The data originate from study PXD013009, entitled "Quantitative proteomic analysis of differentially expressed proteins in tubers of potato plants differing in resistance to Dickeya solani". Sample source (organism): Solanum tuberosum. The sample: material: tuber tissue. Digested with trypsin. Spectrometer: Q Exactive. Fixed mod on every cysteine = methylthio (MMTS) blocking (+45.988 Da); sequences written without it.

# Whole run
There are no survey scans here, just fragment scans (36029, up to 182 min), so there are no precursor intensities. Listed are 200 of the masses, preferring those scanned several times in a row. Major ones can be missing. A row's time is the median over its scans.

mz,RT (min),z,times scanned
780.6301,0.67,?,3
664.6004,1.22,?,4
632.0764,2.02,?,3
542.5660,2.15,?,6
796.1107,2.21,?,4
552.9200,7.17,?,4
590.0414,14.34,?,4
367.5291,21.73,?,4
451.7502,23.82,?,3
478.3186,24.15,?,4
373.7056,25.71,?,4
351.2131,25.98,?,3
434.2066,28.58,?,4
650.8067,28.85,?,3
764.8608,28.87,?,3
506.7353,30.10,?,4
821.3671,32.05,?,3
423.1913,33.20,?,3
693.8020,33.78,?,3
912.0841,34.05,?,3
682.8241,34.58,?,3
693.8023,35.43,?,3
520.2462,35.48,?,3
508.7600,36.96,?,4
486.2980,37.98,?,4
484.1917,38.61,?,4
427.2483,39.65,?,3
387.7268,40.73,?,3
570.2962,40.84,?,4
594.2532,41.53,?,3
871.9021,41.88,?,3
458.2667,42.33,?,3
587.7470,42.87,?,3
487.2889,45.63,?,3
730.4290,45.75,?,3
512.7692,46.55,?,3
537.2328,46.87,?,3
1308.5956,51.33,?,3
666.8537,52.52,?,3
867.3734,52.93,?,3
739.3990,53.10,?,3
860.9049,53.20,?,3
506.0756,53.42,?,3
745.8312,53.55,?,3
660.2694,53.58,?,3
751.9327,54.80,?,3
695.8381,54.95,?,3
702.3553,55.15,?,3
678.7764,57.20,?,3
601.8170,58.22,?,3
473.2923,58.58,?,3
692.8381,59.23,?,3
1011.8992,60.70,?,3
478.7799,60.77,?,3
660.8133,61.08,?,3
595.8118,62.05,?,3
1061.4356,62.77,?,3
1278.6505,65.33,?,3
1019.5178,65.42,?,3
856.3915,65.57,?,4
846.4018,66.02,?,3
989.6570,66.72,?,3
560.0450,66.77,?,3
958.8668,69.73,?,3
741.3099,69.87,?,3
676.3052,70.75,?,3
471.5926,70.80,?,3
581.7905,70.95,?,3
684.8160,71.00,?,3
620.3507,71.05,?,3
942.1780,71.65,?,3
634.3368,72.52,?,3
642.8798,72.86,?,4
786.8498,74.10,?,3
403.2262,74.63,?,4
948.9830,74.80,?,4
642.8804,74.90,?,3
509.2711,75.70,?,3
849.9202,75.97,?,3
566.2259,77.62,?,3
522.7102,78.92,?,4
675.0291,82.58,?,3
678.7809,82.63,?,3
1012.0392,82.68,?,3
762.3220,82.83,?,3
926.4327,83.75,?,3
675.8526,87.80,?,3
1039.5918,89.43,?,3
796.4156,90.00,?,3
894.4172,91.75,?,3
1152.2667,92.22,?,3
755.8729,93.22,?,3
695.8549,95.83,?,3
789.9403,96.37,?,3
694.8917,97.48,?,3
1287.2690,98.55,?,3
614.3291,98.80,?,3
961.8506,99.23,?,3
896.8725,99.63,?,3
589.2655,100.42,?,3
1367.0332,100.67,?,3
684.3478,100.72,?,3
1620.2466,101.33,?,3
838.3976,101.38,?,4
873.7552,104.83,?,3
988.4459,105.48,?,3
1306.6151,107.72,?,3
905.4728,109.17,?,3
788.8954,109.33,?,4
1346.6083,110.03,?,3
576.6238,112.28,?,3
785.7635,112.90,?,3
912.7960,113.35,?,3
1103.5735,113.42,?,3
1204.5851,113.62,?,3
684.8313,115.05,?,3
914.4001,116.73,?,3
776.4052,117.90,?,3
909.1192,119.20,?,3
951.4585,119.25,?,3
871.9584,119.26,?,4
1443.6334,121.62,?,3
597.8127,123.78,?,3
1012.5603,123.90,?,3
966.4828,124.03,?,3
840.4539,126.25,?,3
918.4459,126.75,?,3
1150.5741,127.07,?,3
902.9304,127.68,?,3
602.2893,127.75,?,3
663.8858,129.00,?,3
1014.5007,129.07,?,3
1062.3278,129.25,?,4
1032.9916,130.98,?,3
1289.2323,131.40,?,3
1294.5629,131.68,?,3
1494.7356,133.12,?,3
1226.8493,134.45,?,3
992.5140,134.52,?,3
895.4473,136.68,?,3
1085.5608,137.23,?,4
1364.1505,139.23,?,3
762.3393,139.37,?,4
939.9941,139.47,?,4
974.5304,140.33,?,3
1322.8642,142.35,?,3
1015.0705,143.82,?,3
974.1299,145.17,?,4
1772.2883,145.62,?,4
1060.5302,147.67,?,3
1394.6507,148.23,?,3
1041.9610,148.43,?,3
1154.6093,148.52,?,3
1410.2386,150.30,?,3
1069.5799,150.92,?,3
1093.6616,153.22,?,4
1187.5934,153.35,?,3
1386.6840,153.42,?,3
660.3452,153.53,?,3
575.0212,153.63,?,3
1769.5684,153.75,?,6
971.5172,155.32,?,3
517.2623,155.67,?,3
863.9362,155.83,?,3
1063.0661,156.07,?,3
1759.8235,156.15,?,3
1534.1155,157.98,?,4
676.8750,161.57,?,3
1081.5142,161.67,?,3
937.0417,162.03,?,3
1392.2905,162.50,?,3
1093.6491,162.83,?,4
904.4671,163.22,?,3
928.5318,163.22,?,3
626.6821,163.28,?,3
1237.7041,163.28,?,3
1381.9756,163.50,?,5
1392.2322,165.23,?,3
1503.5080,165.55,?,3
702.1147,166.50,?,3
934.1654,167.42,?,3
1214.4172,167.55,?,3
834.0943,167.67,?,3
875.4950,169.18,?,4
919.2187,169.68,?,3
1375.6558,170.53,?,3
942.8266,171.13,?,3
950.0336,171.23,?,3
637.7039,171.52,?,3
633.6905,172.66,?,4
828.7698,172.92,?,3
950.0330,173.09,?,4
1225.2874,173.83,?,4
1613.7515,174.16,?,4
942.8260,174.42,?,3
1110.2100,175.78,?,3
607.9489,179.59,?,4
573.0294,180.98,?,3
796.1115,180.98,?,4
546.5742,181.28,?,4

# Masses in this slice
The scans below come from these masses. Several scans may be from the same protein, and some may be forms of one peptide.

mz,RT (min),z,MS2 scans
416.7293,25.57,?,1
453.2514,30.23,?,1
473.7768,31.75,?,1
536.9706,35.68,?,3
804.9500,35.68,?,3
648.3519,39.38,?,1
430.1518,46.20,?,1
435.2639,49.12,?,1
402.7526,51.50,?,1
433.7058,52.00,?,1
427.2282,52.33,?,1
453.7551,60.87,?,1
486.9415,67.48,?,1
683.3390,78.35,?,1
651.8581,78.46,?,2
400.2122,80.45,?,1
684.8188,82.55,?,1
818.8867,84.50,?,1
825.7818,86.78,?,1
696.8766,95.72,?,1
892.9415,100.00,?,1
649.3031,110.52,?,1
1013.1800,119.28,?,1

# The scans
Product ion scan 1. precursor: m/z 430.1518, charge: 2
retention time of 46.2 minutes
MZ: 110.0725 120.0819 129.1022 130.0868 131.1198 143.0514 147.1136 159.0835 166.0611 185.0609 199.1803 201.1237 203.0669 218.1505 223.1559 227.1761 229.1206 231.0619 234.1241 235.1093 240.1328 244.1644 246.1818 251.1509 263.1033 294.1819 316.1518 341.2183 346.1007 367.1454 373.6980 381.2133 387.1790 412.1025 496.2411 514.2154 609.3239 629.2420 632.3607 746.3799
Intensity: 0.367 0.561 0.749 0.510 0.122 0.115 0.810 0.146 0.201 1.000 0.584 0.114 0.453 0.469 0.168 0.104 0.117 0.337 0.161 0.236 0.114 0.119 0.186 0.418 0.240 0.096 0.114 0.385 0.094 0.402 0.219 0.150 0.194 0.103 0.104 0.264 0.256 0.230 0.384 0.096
Peak identities: {"120.0819": "immonium F", "129.1022": "y1-H2O", "130.0868": "y1-NH3", "147.1136": "y1", "201.1237": "y2-NH3", "203.0669": "a2", "218.1505": "y2", "231.0619": "b2", "367.1454": "y3", "412.1025": "DFC internal", "514.2154": "y4", "629.2420": "y5"}
Leading candidate: DDDFCAK 0.99
From: Aspartic protease inhibitor 1 (Q41480) (or a close relative)

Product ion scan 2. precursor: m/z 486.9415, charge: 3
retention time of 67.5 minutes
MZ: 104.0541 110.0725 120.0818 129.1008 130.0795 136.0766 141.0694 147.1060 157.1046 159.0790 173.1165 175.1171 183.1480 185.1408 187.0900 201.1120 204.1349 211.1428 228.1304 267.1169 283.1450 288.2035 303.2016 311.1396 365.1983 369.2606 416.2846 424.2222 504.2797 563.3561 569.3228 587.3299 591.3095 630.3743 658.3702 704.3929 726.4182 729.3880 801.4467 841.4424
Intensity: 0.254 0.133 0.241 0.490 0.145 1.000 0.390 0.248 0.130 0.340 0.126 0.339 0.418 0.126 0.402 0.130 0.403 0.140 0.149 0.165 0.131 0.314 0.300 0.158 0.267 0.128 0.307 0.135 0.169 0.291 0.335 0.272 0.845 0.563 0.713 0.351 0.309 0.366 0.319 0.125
Peak identities: {"104.0541": "immonium M", "175.1171": "y1", "288.2035": "y2", "369.2606": "b3", "504.2797": "y4", "569.3228": "b5-H2O", "587.3299": "b5", "591.3095": "y5", "630.3743": "a6", "658.3702": "b6", "704.3929": "y6", "801.4467": "y7"}
Leading candidate: RVLMSAPLSSELR 0.99
From: KOW domain-containing protein (KY290_016993, A0ABQ7VA10)

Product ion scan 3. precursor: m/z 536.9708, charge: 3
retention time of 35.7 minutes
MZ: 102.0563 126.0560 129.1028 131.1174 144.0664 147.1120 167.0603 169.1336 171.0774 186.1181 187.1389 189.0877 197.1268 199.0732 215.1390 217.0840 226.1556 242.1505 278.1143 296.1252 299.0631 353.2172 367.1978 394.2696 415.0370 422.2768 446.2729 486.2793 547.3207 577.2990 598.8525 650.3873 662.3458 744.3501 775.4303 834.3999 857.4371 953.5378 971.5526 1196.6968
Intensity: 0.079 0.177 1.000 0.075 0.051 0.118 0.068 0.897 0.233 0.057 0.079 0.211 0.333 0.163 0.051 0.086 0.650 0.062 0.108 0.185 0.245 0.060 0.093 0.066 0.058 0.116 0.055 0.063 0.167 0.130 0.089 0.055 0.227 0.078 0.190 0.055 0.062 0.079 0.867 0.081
Peak identities: {"102.0563": "a1", "129.1028": "y1-H2O", "147.1120": "y1", "189.0877": "a2", "199.0732": "b2-H2O", "217.0840": "b2", "296.1252": "b3-H2O", "422.2768": "PVPK internal", "446.2729": "y4", "486.2793": "y9 2+", "547.3207": "y5", "598.8525": "y11 2+", "650.3873": "PKPVLD internal", "662.3458": "y6", "775.4303": "y7", "953.5378": "y9-H2O", "971.5526": "y9", "1196.6968": "y11"}
Leading candidate: ESPVPKPVLDTNGKK 0.99
From: Aspartic protease inhibitor 1 (Q41480)

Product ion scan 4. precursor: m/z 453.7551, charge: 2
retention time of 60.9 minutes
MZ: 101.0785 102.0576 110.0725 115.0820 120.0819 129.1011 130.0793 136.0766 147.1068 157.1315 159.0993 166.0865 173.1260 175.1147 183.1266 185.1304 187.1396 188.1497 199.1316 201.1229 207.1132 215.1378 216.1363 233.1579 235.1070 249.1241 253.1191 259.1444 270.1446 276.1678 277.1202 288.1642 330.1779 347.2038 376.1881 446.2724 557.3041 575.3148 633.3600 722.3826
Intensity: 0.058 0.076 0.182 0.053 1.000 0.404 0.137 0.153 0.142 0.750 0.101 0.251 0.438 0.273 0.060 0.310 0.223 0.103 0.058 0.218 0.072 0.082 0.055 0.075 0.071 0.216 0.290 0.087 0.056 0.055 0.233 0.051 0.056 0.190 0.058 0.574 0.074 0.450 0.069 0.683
Peak identities: {"120.0819": "immonium F", "157.1315": "a2", "185.1304": "b2", "249.1241": "FE-CO internal", "276.1678": "y2", "277.1202": "FE internal", "288.1642": "y5 2+", "330.1779": "y3-NH3", "347.2038": "y3", "376.1881": "FEV internal", "446.2724": "y4", "557.3041": "y5-H2O", "575.3148": "y5", "722.3826": "y6"}
Leading candidate: ALFEVATR 0.99
From: K Homology domain-containing protein (KY290_014037, A0ABQ7VPR6)

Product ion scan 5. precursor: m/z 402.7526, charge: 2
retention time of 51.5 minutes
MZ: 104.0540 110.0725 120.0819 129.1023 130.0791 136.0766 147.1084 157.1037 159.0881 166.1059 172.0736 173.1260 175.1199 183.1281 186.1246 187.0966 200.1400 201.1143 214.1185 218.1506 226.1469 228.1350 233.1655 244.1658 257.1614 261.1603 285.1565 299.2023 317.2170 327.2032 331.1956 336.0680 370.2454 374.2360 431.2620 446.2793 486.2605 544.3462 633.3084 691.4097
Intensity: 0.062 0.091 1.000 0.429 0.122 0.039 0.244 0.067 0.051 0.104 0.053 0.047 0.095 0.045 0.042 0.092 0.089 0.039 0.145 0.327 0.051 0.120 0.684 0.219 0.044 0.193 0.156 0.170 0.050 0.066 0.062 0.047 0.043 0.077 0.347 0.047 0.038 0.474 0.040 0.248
Peak identities: {"120.0819": "immonium F", "129.1023": "y1-H2O", "200.1400": "y2-H2O", "214.1185": "GGV internal", "218.1506": "y2", "228.1350": "IGG internal", "233.1655": "a2", "261.1603": "b2", "285.1565": "GGVA internal", "317.2170": "y3", "327.2032": "IGGV internal", "374.2360": "y4", "431.2620": "b4", "544.3462": "y6", "691.4097": "y7"}
Leading candidate: IFIGGVAK 0.99
From: Heterogeneous nuclear ribonucleoprotein A1 (LOC102605451, M1BGT3)

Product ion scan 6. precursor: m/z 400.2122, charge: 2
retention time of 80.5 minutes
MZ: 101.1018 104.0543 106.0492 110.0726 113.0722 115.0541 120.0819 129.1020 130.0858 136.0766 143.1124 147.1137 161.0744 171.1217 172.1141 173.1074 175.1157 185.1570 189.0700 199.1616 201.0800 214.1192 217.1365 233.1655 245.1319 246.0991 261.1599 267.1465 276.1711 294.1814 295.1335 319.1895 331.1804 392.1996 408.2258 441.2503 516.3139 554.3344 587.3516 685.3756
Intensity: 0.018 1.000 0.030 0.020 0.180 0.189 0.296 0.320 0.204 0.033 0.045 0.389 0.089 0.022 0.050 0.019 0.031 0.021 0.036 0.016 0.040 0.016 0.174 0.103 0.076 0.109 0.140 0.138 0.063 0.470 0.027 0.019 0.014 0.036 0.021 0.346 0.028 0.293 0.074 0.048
Peak identities: {"104.0543": "immonium M", "120.0819": "immonium F", "129.1020": "y1-H2O", "130.0858": "y1-NH3", "147.1137": "y1", "161.0744": "GM-CO internal", "189.0700": "GM internal", "217.1365": "MI-CO internal", "233.1655": "IF-CO internal", "245.1319": "MI internal", "261.1599": "IF internal", "276.1711": "y2-H2O", "294.1814": "y2", "392.1996": "MIF internal", "408.2258": "IFF internal", "441.2503": "y3", "554.3344": "y4", "685.3756": "y5"}
Leading candidate: GGMIFFK 0.98
From: Serine hydroxymethyltransferase (KY290_012481, A0ABQ7W3M8)

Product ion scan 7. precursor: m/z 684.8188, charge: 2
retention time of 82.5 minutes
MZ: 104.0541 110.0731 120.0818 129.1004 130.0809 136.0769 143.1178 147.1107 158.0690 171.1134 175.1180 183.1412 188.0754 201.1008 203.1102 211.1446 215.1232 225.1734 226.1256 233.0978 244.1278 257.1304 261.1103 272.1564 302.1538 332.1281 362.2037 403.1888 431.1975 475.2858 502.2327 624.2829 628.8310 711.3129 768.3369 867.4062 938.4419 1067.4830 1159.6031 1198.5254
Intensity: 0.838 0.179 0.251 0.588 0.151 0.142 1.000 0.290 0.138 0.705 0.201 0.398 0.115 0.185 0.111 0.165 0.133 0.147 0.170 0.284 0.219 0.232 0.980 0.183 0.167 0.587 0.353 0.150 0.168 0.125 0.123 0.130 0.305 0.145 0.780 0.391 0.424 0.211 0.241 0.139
Peak identities: {"104.0541": "immonium M", "129.1004": "y1-H2O", "143.1178": "a2", "147.1107": "y1", "171.1134": "b2", "244.1278": "y2-NH3", "302.1538": "b3", "332.1281": "MEA internal", "362.2037": "y3", "431.1975": "b4", "475.2858": "y4", "502.2327": "b5", "624.2829": "y5", "711.3129": "y6", "768.3369": "y7", "867.4062": "y8", "938.4419": "y9", "1067.4830": "y10", "1198.5254": "y11"}
Leading candidate: AVMEAVGSCLTNK 0.99
From: Serine hydroxymethyltransferase (KY290_012481, A0ABQ7W3M8)

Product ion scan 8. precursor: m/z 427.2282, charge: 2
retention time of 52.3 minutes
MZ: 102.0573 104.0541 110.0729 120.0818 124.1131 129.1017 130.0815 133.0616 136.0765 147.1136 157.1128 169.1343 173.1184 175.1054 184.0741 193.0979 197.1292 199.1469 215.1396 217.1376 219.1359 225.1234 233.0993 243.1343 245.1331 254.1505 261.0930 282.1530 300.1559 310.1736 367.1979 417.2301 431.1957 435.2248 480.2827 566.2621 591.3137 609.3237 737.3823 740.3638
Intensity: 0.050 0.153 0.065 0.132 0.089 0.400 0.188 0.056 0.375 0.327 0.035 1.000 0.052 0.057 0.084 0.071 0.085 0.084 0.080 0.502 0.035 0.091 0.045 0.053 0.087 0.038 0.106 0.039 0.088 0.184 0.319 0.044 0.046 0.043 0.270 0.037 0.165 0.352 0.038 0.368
Peak identities: {"104.0541": "immonium M", "129.1017": "y1-H2O", "136.0765": "immonium Y", "147.1136": "y1", "215.1396": "EL-CO internal", "217.1376": "a2", "225.1234": "EL-H2O internal", "243.1343": "EL internal", "245.1331": "b2", "261.0930": "ME internal", "300.1559": "ELG internal", "310.1736": "y2", "367.1979": "y3", "431.1957": "MELG internal", "480.2827": "y4", "591.3137": "y5-H2O", "609.3237": "y5", "740.3638": "y6"}
Leading candidate: LMELGYK 0.99
From: Serine hydroxymethyltransferase (KY290_012481, A0ABQ7W3M8)

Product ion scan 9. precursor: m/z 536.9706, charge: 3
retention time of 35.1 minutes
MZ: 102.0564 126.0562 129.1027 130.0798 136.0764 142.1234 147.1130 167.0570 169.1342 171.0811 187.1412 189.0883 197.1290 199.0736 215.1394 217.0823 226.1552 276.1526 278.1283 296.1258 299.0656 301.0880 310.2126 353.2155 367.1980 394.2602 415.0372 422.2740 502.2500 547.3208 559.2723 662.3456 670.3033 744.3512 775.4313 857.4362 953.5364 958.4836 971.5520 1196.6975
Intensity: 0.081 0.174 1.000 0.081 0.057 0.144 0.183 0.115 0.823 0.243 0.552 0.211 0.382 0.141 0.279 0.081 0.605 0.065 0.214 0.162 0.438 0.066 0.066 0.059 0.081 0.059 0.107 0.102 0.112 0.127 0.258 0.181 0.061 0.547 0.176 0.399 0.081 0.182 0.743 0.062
Same precursor as scan 3. Recurring here: scan 3's b2, y1, y5, y6, y7, y9 and y11.
Peak identities: {"102.0564": "a1", "129.1027": "y1-H2O", "147.1130": "y1", "189.0883": "a2", "199.0736": "b2-H2O", "217.0823": "b2", "296.1258": "b3-H2O", "310.2126": "PVL internal", "422.2740": "PVPK internal", "547.3208": "y5", "662.3456": "y6", "775.4313": "y7", "953.5364": "y9-H2O", "971.5520": "y9", "1196.6975": "y11"}
Leading candidate: ESPVPKPVLDTNGKK 0.99
From: Aspartic protease inhibitor 1 (Q41480)

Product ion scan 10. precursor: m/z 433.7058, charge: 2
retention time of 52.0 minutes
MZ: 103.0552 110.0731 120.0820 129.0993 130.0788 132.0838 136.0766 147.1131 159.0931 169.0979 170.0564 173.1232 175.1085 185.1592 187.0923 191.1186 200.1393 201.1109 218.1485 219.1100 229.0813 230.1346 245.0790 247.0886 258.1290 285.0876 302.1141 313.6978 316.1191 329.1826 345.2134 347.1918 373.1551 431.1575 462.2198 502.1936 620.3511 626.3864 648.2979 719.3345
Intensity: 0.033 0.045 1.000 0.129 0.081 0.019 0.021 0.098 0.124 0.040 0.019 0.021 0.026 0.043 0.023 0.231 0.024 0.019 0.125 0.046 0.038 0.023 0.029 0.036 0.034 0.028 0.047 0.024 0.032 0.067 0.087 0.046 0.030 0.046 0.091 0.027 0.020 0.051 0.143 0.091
Peak identities: {"120.0820": "immonium F", "147.1131": "y1", "159.0931": "immonium W", "191.1186": "a2", "200.1393": "y2-H2O", "218.1485": "y2", "219.1100": "b2", "302.1141": "WD internal", "329.1826": "y3-H2O", "347.1918": "y3", "431.1575": "WDE internal", "462.2198": "y4", "502.1936": "AWDE internal", "648.2979": "y5", "719.3345": "y6"}
Leading candidate: FAWDEAK 0.99
From: V-type proton ATPase subunit C (KY290_019801, A0ABQ7VI15)

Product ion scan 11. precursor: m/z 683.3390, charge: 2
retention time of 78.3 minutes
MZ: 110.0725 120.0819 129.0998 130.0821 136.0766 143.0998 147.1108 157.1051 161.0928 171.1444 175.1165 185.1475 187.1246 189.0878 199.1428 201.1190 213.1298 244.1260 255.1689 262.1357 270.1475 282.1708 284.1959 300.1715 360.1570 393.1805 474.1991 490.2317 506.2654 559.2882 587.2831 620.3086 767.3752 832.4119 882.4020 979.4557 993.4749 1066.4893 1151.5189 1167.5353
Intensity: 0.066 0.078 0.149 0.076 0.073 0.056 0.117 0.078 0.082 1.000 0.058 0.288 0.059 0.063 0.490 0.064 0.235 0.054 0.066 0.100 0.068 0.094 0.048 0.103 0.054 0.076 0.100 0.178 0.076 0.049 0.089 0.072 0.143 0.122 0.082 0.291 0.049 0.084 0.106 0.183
Peak identities: {"120.0819": "immonium F", "147.1108": "y1", "199.1428": "b2", "244.1260": "y2-H2O", "360.1570": "PDF internal", "393.1805": "y3", "474.1991": "PDFN internal", "490.2317": "y8 2+", "506.2654": "y4", "587.2831": "PDFNL internal", "620.3086": "y5", "767.3752": "y6", "882.4020": "y7", "979.4557": "y8", "1066.4893": "y9", "1167.5353": "y10"}
Leading candidate: VVTSPDFNLMDK 0.99
From: a variant or close relative of Serine hydroxymethyltransferase (KY290_012481, A0ABQ7W3M8)

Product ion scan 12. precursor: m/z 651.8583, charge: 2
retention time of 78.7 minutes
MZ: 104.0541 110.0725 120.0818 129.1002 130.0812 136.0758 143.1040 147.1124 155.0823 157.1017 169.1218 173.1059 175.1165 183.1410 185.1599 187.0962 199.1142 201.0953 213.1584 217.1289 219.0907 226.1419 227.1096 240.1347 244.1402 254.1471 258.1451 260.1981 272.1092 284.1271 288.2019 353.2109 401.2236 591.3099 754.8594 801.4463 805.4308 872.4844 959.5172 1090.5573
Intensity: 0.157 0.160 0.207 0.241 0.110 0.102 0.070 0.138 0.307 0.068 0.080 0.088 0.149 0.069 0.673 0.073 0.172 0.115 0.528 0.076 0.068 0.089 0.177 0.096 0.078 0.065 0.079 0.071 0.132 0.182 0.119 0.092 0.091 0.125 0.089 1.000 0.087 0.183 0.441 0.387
Against scan 2, this peptide measures about 156.10 Da lighter. Shared peaks include that scan's y1, y2, y5 and y7. Shifted by that mass: that scan's b3 to 213.1584 (b2 here).
Peak identities: {"104.0541": "immonium M", "175.1165": "y1", "213.1584": "b2", "288.2019": "y2", "401.2236": "y7 2+", "591.3099": "y5", "801.4463": "y7", "872.4844": "y8", "959.5172": "y9", "1090.5573": "y10"}
Leading candidate: VLMSAPLSSELR 0.99
From: KOW domain-containing protein (KY290_016993, A0ABQ7VA10)

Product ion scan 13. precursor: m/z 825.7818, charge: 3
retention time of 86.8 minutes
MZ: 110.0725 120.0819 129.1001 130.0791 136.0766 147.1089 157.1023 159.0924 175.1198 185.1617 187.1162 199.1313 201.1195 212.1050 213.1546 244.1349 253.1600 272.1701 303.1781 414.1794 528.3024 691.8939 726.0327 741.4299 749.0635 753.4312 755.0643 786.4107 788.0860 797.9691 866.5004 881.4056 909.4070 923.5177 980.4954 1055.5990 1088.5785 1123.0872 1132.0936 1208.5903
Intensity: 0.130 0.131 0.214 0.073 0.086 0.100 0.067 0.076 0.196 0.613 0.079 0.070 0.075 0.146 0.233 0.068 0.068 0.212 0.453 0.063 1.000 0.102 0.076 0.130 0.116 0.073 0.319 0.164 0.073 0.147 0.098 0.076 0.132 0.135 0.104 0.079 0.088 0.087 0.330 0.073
Peak identities: {"110.0725": "immonium H", "175.1198": "y1", "303.1781": "y3", "528.3024": "y10 2+", "691.8939": "y13 2+", "741.4299": "y14 2+", "755.0643": "y22 3+", "786.4107": "y8", "788.0860": "y23 3+", "797.9691": "y15 2+", "866.5004": "y16 2+", "881.4056": "b9", "923.5177": "y17 2+", "1055.5990": "y10", "1088.5785": "y21 2+", "1123.0872": "y22-H2O 2+", "1132.0936": "y22 2+"}
Leading candidate: LVSGGTDNHLVLVDLRPLGTDGAR 0.90
From: Serine hydroxymethyltransferase (KY290_012481, A0ABQ7W3M8)

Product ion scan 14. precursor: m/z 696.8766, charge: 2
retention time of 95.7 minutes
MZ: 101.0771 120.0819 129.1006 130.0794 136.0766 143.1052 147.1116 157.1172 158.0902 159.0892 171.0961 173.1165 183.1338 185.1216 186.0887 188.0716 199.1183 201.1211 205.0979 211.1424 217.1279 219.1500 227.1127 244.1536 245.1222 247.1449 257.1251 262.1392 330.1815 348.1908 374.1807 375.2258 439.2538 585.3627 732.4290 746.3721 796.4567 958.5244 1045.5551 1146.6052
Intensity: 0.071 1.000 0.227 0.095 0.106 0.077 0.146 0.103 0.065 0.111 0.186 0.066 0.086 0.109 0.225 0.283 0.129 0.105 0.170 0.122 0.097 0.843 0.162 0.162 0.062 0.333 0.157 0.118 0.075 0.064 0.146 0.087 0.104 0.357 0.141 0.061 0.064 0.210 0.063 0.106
Peak identities: {"120.0819": "immonium F", "129.1006": "y1-H2O", "147.1116": "y1", "211.1424": "PL internal", "219.1500": "a2", "247.1449": "b2", "262.1392": "y2", "330.1815": "b3-H2O", "348.1908": "b3", "375.2258": "y3", "439.2538": "PLID internal", "585.3627": "y5", "732.4290": "y6", "958.5244": "y8", "1045.5551": "y9", "1146.6052": "y10"}
Leading candidate: FVTSPEFPLIDK 0.99
From: Serine hydroxymethyltransferase (KY290_012481, A0ABQ7W3M8)

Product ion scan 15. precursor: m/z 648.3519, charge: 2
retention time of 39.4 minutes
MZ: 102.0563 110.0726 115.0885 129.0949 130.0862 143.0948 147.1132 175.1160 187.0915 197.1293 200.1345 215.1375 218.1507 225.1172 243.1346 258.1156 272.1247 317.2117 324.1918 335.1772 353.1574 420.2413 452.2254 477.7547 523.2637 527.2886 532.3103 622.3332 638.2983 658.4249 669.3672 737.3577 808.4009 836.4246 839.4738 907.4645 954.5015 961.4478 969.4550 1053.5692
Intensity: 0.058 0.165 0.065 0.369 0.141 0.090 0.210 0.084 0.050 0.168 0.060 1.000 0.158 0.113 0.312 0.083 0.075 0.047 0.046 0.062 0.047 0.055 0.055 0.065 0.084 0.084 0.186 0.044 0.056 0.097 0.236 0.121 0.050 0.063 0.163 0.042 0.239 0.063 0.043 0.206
Peak identities: {"102.0563": "a1", "110.0726": "immonium H", "130.0862": "y1-NH3", "147.1132": "y1", "215.1375": "a2", "218.1507": "y2", "243.1346": "b2", "272.1247": "VDG internal", "324.1918": "b3-H2O", "353.1574": "HSQ internal", "420.2413": "y8 2+", "452.2254": "HSQV internal", "477.7547": "y9 2+", "527.2886": "y10 2+", "532.3103": "y5", "669.3672": "y6", "839.4738": "y8", "954.5015": "y9", "1053.5692": "y10"}
Leading candidate: EIVDGIHSQVAK 0.99
From: V-type proton ATPase subunit C (KY290_019801, A0ABQ7VI15)

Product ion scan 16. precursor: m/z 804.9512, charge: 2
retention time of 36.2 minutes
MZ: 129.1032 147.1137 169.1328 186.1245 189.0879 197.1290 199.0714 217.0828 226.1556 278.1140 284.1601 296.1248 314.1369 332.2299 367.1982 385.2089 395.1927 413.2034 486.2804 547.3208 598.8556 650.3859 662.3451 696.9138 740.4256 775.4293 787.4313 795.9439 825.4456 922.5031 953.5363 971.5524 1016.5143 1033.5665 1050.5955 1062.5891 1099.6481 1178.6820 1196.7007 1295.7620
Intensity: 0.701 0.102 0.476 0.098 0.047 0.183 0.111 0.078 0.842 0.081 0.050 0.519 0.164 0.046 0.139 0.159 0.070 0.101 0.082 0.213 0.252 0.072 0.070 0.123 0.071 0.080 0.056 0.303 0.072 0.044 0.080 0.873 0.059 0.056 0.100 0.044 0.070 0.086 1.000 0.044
Same neutral mass as scan 9, in a different charge state. The peaks in common include scan 9's b2, y1, y5, y6, y7, y9 and y11.
Peak identities: {"129.1032": "y1-H2O", "147.1137": "y1", "169.1328": "PV-CO internal", "186.1245": "GK internal", "189.0879": "a2", "197.1290": "PV internal", "199.0714": "b2-H2O", "217.0828": "b2", "226.1556": "PK internal", "284.1601": "SPV internal", "296.1248": "b3-H2O", "314.1369": "b3", "332.2299": "y3", "385.2089": "a4", "395.1927": "b4-H2O", "413.2034": "b4", "486.2804": "y9 2+", "547.3208": "y5", "598.8556": "y11 2+", "650.3859": "PKPVLD internal", "662.3451": "y6", "696.9138": "y13 2+", "740.4256": "y14 2+", "775.4293": "y7", "795.9439": "prec-H2O 2+", "953.5363": "y9-H2O", "971.5524": "y9", "1062.5891": "b10", "1099.6481": "y10", "1178.6820": "y11-H2O", "1196.7007": "y11", "1295.7620": "y12"}
Leading candidate: ESPVPKPVLDTNGKK 0.99
From: Aspartic protease inhibitor 1 (Q41480)

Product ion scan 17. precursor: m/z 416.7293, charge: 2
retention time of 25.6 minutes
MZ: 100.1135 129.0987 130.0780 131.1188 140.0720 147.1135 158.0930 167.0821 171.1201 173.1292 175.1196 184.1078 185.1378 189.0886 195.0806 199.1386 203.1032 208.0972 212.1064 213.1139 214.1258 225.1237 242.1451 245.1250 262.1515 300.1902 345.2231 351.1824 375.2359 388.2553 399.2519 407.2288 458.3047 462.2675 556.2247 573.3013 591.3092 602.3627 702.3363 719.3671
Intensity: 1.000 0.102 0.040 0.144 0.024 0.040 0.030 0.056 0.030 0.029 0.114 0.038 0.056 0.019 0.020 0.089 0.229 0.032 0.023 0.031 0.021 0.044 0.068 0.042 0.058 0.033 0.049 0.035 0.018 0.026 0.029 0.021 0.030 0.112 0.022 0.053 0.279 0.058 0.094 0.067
Peak identities: {"158.0930": "y1-NH3", "175.1196": "y1", "225.1237": "b2-NH3", "245.1250": "y2-NH3", "262.1515": "y2", "351.1824": "y6-H2O 2+", "375.2359": "y3", "462.2675": "y4", "573.3013": "y5-H2O", "591.3092": "y5", "702.3363": "y6-NH3", "719.3671": "y6"}
Leading candidate: LQESISR 0.99
From: V-type proton ATPase subunit C (KY290_019801, A0ABQ7VI15)

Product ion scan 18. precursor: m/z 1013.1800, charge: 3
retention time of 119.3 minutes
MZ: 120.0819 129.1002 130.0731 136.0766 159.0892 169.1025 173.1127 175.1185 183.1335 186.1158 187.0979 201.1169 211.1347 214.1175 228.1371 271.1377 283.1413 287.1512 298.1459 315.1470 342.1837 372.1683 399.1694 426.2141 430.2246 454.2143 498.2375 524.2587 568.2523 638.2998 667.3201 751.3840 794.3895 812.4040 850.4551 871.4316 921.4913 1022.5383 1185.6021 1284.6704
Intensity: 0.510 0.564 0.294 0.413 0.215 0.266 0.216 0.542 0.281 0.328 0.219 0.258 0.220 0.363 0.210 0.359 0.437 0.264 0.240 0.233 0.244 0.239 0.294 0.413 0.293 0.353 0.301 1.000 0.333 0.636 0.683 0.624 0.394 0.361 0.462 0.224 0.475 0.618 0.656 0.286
Peak identities: {"120.0819": "immonium F", "136.0766": "immonium Y", "159.0892": "immonium W", "175.1185": "y1", "214.1175": "VN internal", "271.1377": "GVN internal", "283.1413": "PAN internal", "287.1512": "a2", "315.1470": "b2", "372.1683": "b3", "454.2143": "b4-NH3", "524.2587": "y4", "568.2523": "b5-NH3", "638.2998": "y5", "667.3201": "b6-NH3", "751.3840": "y6", "794.3895": "b7-H2O", "812.4040": "b7", "850.4551": "y7", "921.4913": "y8", "1022.5383": "b9", "1185.6021": "y10", "1284.6704": "y11"}
Leading candidate: QWGVNVQPLSGSPANFAVYTAVLNPHDR 0.90
From: a variant or close relative of Serine hydroxymethyltransferase (KY290_012481, A0ABQ7W3M8)

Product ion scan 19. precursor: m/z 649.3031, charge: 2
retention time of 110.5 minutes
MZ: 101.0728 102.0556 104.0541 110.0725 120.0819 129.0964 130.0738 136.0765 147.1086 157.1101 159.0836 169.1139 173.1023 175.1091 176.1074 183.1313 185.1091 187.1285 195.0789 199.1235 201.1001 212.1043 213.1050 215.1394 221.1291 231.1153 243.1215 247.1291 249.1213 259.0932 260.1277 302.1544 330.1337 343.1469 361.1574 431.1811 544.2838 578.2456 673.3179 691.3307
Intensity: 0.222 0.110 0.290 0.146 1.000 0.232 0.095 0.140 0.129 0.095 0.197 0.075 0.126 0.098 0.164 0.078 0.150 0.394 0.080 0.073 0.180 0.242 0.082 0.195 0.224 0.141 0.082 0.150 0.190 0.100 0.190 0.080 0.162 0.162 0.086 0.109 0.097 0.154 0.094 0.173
Peak identities: {"102.0556": "immonium E", "104.0541": "immonium M", "120.0819": "immonium F", "221.1291": "a2", "231.1153": "b2-H2O", "247.1291": "y2", "249.1213": "b2", "302.1544": "b3-H2O", "578.2456": "b5", "673.3179": "b6-H2O", "691.3307": "b6"}
Leading candidate: FTAEEIMQTID 0.80
From: a variant or close relative of KOW domain-containing protein (KY290_016993, A0ABQ7VA10), if the peptide is right

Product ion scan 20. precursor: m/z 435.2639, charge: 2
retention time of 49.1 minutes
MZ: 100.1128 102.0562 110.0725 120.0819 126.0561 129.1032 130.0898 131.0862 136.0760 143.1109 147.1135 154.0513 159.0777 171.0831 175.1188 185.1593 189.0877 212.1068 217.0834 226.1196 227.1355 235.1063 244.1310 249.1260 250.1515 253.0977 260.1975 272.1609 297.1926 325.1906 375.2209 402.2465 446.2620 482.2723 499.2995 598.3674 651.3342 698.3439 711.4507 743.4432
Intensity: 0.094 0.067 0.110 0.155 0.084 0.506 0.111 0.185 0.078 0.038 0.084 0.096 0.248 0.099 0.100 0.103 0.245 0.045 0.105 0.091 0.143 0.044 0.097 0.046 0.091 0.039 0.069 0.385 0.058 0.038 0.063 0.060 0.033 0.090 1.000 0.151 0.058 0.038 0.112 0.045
Peak identities: {"159.0777": "b2", "175.1188": "y1", "250.1515": "y5 2+", "272.1609": "b3", "402.2465": "y4", "482.2723": "y5-NH3", "499.2995": "y5", "598.3674": "y6", "711.4507": "y7"}
Leading candidate: SALVPGGIR 0.99
From: Serine hydroxymethyltransferase (KY290_012481, A0ABQ7W3M8)

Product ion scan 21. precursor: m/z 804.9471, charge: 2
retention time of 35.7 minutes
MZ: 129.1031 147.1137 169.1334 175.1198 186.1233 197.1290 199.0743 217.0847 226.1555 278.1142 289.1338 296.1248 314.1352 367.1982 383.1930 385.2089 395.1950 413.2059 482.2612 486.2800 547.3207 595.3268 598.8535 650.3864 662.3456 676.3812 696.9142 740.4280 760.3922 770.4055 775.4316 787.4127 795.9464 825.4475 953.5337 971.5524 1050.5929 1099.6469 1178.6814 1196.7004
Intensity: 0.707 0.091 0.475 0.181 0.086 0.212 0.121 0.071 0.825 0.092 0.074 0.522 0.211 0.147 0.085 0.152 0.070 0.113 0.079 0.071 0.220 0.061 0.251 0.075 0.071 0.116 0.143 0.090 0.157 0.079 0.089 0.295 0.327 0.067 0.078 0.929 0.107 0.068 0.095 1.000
Same precursor as scan 16. Shared peaks include that scan's y7, y9, y9 2+, y10, y11, y11 2+, y13 2+ and y14 2+.
Peak identities: {"129.1031": "y1-H2O", "147.1137": "y1", "169.1334": "PV-CO internal", "186.1233": "GK internal", "197.1290": "PV internal", "199.0743": "b2-H2O", "217.0847": "b2", "226.1555": "PK internal", "296.1248": "b3-H2O", "314.1352": "b3", "385.2089": "a4", "395.1950": "b4-H2O", "413.2059": "b4", "486.2800": "y9 2+", "547.3207": "y5", "598.8535": "y11 2+", "650.3864": "PKPVLD internal", "662.3456": "y6", "696.9142": "y13 2+", "740.4280": "y14 2+", "775.4316": "y7", "795.9464": "prec-H2O 2+", "953.5337": "y9-H2O", "971.5524": "y9", "1099.6469": "y10", "1178.6814": "y11-H2O", "1196.7004": "y11"}
Leading candidate: ESPVPKPVLDTNGKK 0.90
From: Aspartic protease inhibitor 1 (Q41480)

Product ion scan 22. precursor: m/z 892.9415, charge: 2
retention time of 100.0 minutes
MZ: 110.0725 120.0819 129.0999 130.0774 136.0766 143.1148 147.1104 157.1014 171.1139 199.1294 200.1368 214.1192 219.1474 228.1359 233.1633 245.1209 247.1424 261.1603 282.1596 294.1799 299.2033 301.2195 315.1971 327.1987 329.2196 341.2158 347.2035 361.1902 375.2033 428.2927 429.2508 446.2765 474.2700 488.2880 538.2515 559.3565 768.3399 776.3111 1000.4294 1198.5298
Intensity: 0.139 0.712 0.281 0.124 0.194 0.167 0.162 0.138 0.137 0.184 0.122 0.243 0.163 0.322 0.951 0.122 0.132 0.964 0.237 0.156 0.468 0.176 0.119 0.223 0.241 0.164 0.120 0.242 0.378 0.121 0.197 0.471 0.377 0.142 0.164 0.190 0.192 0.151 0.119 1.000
Peak identities: {"120.0819": "immonium F", "147.1104": "y1", "171.1139": "GI internal", "214.1192": "VGG internal", "219.1474": "FV-CO internal", "228.1359": "GGI internal", "233.1633": "a2", "247.1424": "FV internal", "261.1603": "b2", "294.1799": "y2", "446.2765": "a5", "474.2700": "b5", "538.2515": "y4", "768.3399": "y6", "1000.4294": "y8", "1198.5298": "y10"}
Leading candidate: IFVGGIPTTMTEDEFK 0.99
From: Heterogeneous nuclear ribonucleoprotein A1 (LOC102605451, M1BGT3)

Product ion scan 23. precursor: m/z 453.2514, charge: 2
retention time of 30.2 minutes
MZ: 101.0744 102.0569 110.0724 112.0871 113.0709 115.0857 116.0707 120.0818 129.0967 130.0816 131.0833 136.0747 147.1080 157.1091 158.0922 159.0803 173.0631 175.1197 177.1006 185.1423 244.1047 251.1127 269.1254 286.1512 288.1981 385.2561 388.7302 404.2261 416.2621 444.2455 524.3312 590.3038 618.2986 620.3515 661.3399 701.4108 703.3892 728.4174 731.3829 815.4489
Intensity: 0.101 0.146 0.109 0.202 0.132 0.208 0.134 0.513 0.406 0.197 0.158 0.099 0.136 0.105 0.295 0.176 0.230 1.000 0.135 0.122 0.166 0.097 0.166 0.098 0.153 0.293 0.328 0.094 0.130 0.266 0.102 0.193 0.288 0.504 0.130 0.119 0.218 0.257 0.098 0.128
Peak identities: {"102.0569": "a1", "112.0871": "immonium R-NH3", "120.0818": "immonium F", "157.1091": "y1-H2O", "158.0922": "y1-NH3", "175.1197": "y1", "269.1254": "b2-NH3", "286.1512": "b2", "388.7302": "y6 2+", "416.2621": "y3", "444.2455": "prec-H2O 2+", "590.3038": "a5", "618.2986": "b5", "620.3515": "y5", "703.3892": "a6", "731.3829": "b6"}
Leading candidate: ERGFQIR 0.99
From: V-type proton ATPase subunit C (KY290_019801, A0ABQ7VI15)

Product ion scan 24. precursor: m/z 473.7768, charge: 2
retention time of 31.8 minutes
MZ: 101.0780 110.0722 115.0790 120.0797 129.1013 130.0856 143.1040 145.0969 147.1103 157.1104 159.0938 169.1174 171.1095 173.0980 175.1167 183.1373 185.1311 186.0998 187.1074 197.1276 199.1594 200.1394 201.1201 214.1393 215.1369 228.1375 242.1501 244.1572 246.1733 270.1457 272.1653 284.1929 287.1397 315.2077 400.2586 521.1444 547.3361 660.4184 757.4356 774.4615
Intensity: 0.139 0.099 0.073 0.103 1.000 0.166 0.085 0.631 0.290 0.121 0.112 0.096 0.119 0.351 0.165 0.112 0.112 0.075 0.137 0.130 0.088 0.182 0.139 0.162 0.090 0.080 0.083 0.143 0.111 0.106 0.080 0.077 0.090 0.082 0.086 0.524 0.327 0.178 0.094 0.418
Peak identities: {"120.0797": "immonium F", "129.1013": "y1-H2O", "130.0856": "y1-NH3", "145.0969": "a2", "147.1103": "y1", "287.1397": "b3", "547.3361": "y4", "660.4184": "y5", "757.4356": "y6-NH3", "774.4615": "y6"}
Leading candidate: TANLFRPK 0.95
From: a variant or close relative of Serine hydroxymethyltransferase (KY290_012481, A0ABQ7W3M8)

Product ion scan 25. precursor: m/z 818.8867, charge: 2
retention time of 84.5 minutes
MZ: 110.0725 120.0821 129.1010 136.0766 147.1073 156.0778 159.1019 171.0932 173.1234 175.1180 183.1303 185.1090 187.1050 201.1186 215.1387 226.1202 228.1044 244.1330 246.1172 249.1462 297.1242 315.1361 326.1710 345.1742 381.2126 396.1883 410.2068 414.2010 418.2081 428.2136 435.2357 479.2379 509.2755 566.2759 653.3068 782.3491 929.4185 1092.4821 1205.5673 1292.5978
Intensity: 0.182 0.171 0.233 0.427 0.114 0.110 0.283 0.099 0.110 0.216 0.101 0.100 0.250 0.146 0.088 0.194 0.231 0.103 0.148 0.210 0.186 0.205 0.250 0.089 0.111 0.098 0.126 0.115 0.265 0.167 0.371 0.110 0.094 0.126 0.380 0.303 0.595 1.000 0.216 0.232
Peak identities: {"120.0821": "immonium F", "136.0766": "immonium Y", "175.1180": "y1", "187.1050": "b2", "226.1202": "b3-H2O", "345.1742": "b4", "414.2010": "b5-H2O", "418.2081": "y3-NH3", "435.2357": "y3", "566.2759": "y4", "653.3068": "y5", "782.3491": "y6", "929.4185": "y7", "1092.4821": "y8", "1205.5673": "y9", "1292.5978": "y10"}
Leading candidate: VSGTSIYFESMPYR 0.99
From: Serine hydroxymethyltransferase (KY290_012481, A0ABQ7W3M8)

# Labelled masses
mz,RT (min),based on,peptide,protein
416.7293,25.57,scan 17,LQESISR,V-type proton ATPase subunit C (A0ABQ7VI15)
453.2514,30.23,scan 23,ERGFQIR,V-type proton ATPase subunit C (A0ABQ7VI15)
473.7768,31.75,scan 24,TANLFRPK,a variant or close relative of Serine hydroxymethyltransferase (A0ABQ7W3M8)
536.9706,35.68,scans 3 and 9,ESPVPKPVLDTNGKK,Aspartic protease inhibitor 1 (Q41480)
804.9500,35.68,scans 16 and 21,ESPVPKPVLDTNGKK,Aspartic protease inhibitor 1 (Q41480)
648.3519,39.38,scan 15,EIVDGIHSQVAK,V-type proton ATPase subunit C (A0ABQ7VI15)
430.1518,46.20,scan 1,DDDFCAK,Aspartic protease inhibitor 1 (Q41480) (or a close relative)
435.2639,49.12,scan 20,SALVPGGIR,Serine hydroxymethyltransferase (A0ABQ7W3M8)
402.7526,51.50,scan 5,IFIGGVAK,Heterogeneous nuclear ribonucleoprotein A1 (M1BGT3)
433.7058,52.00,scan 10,FAWDEAK,V-type proton ATPase subunit C (A0ABQ7VI15)
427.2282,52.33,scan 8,LMELGYK,Serine hydroxymethyltransferase (A0ABQ7W3M8)
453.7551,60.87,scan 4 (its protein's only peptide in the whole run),ALFEVATR,K Homology domain-containing protein (A0ABQ7VPR6) (rests on one peptide)
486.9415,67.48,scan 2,RVLMSAPLSSELR,KOW domain-containing protein (A0ABQ7VA10)
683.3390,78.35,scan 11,VVTSPDFNLMDK,a variant or close relative of Serine hydroxymethyltransferase (A0ABQ7W3M8)
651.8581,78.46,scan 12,VLMSAPLSSELR,KOW domain-containing protein (A0ABQ7VA10)
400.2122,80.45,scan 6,GGMIFFK,Serine hydroxymethyltransferase (A0ABQ7W3M8)
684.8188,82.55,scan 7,AVMEAVGSCLTNK,Serine hydroxymethyltransferase (A0ABQ7W3M8)
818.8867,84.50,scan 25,VSGTSIYFESMPYR,Serine hydroxymethyltransferase (A0ABQ7W3M8)
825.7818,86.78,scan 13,LVSGGTDNHLVLVDLRPLGTDGAR,Serine hydroxymethyltransferase (A0ABQ7W3M8)
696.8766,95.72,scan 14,FVTSPEFPLIDK,Serine hydroxymethyltransferase (A0ABQ7W3M8)
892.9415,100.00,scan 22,IFVGGIPTTMTEDEFK,Heterogeneous nuclear ribonucleoprotein A1 (M1BGT3)
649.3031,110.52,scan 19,FTAEEIMQTID (uncertain),"a variant or close relative of KOW domain-containing protein (A0ABQ7VA10), if the peptide is right"
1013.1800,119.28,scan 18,QWGVNVQPLSGSPANFAVYTAVLNPHDR,a variant or close relative of Serine hydroxymethyltransferase (A0ABQ7W3M8)

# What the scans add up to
- Scans 1, 3, 9, 16 and 21: 2 peptides of Aspartic protease inhibitor 1 (Q41480). These scans cover residues 33-47 and 188-194 of its 221 residues. 1 of the peptides could also come from a close relative.
- Scans 2 and 12: 2 peptides of KOW domain-containing protein (KY290_016993, A0ABQ7VA10). These scans cover residues 27-39 of its 146 residues. Scan 19 may belong here too.
- Scans 5 and 22: 2 peptides of Heterogeneous nuclear ribonucleoprotein A1 (LOC102605451, M1BGT3). These scans cover residues 17-24 and 105-120 of its 534 residues.
- Scans 6, 7, 8, 11, 13, 14, 18, 20, 24 and 25: 10 peptides of Serine hydroxymethyltransferase (KY290_012481, A0ABQ7W3M8) or of its close relatives.
- Scans 10, 15, 17 and 23: 4 peptides of V-type proton ATPase subunit C (KY290_019801, A0ABQ7VI15). These scans cover residues 25-31, 107-113, 122-133 and 244-250 of its 376 residues.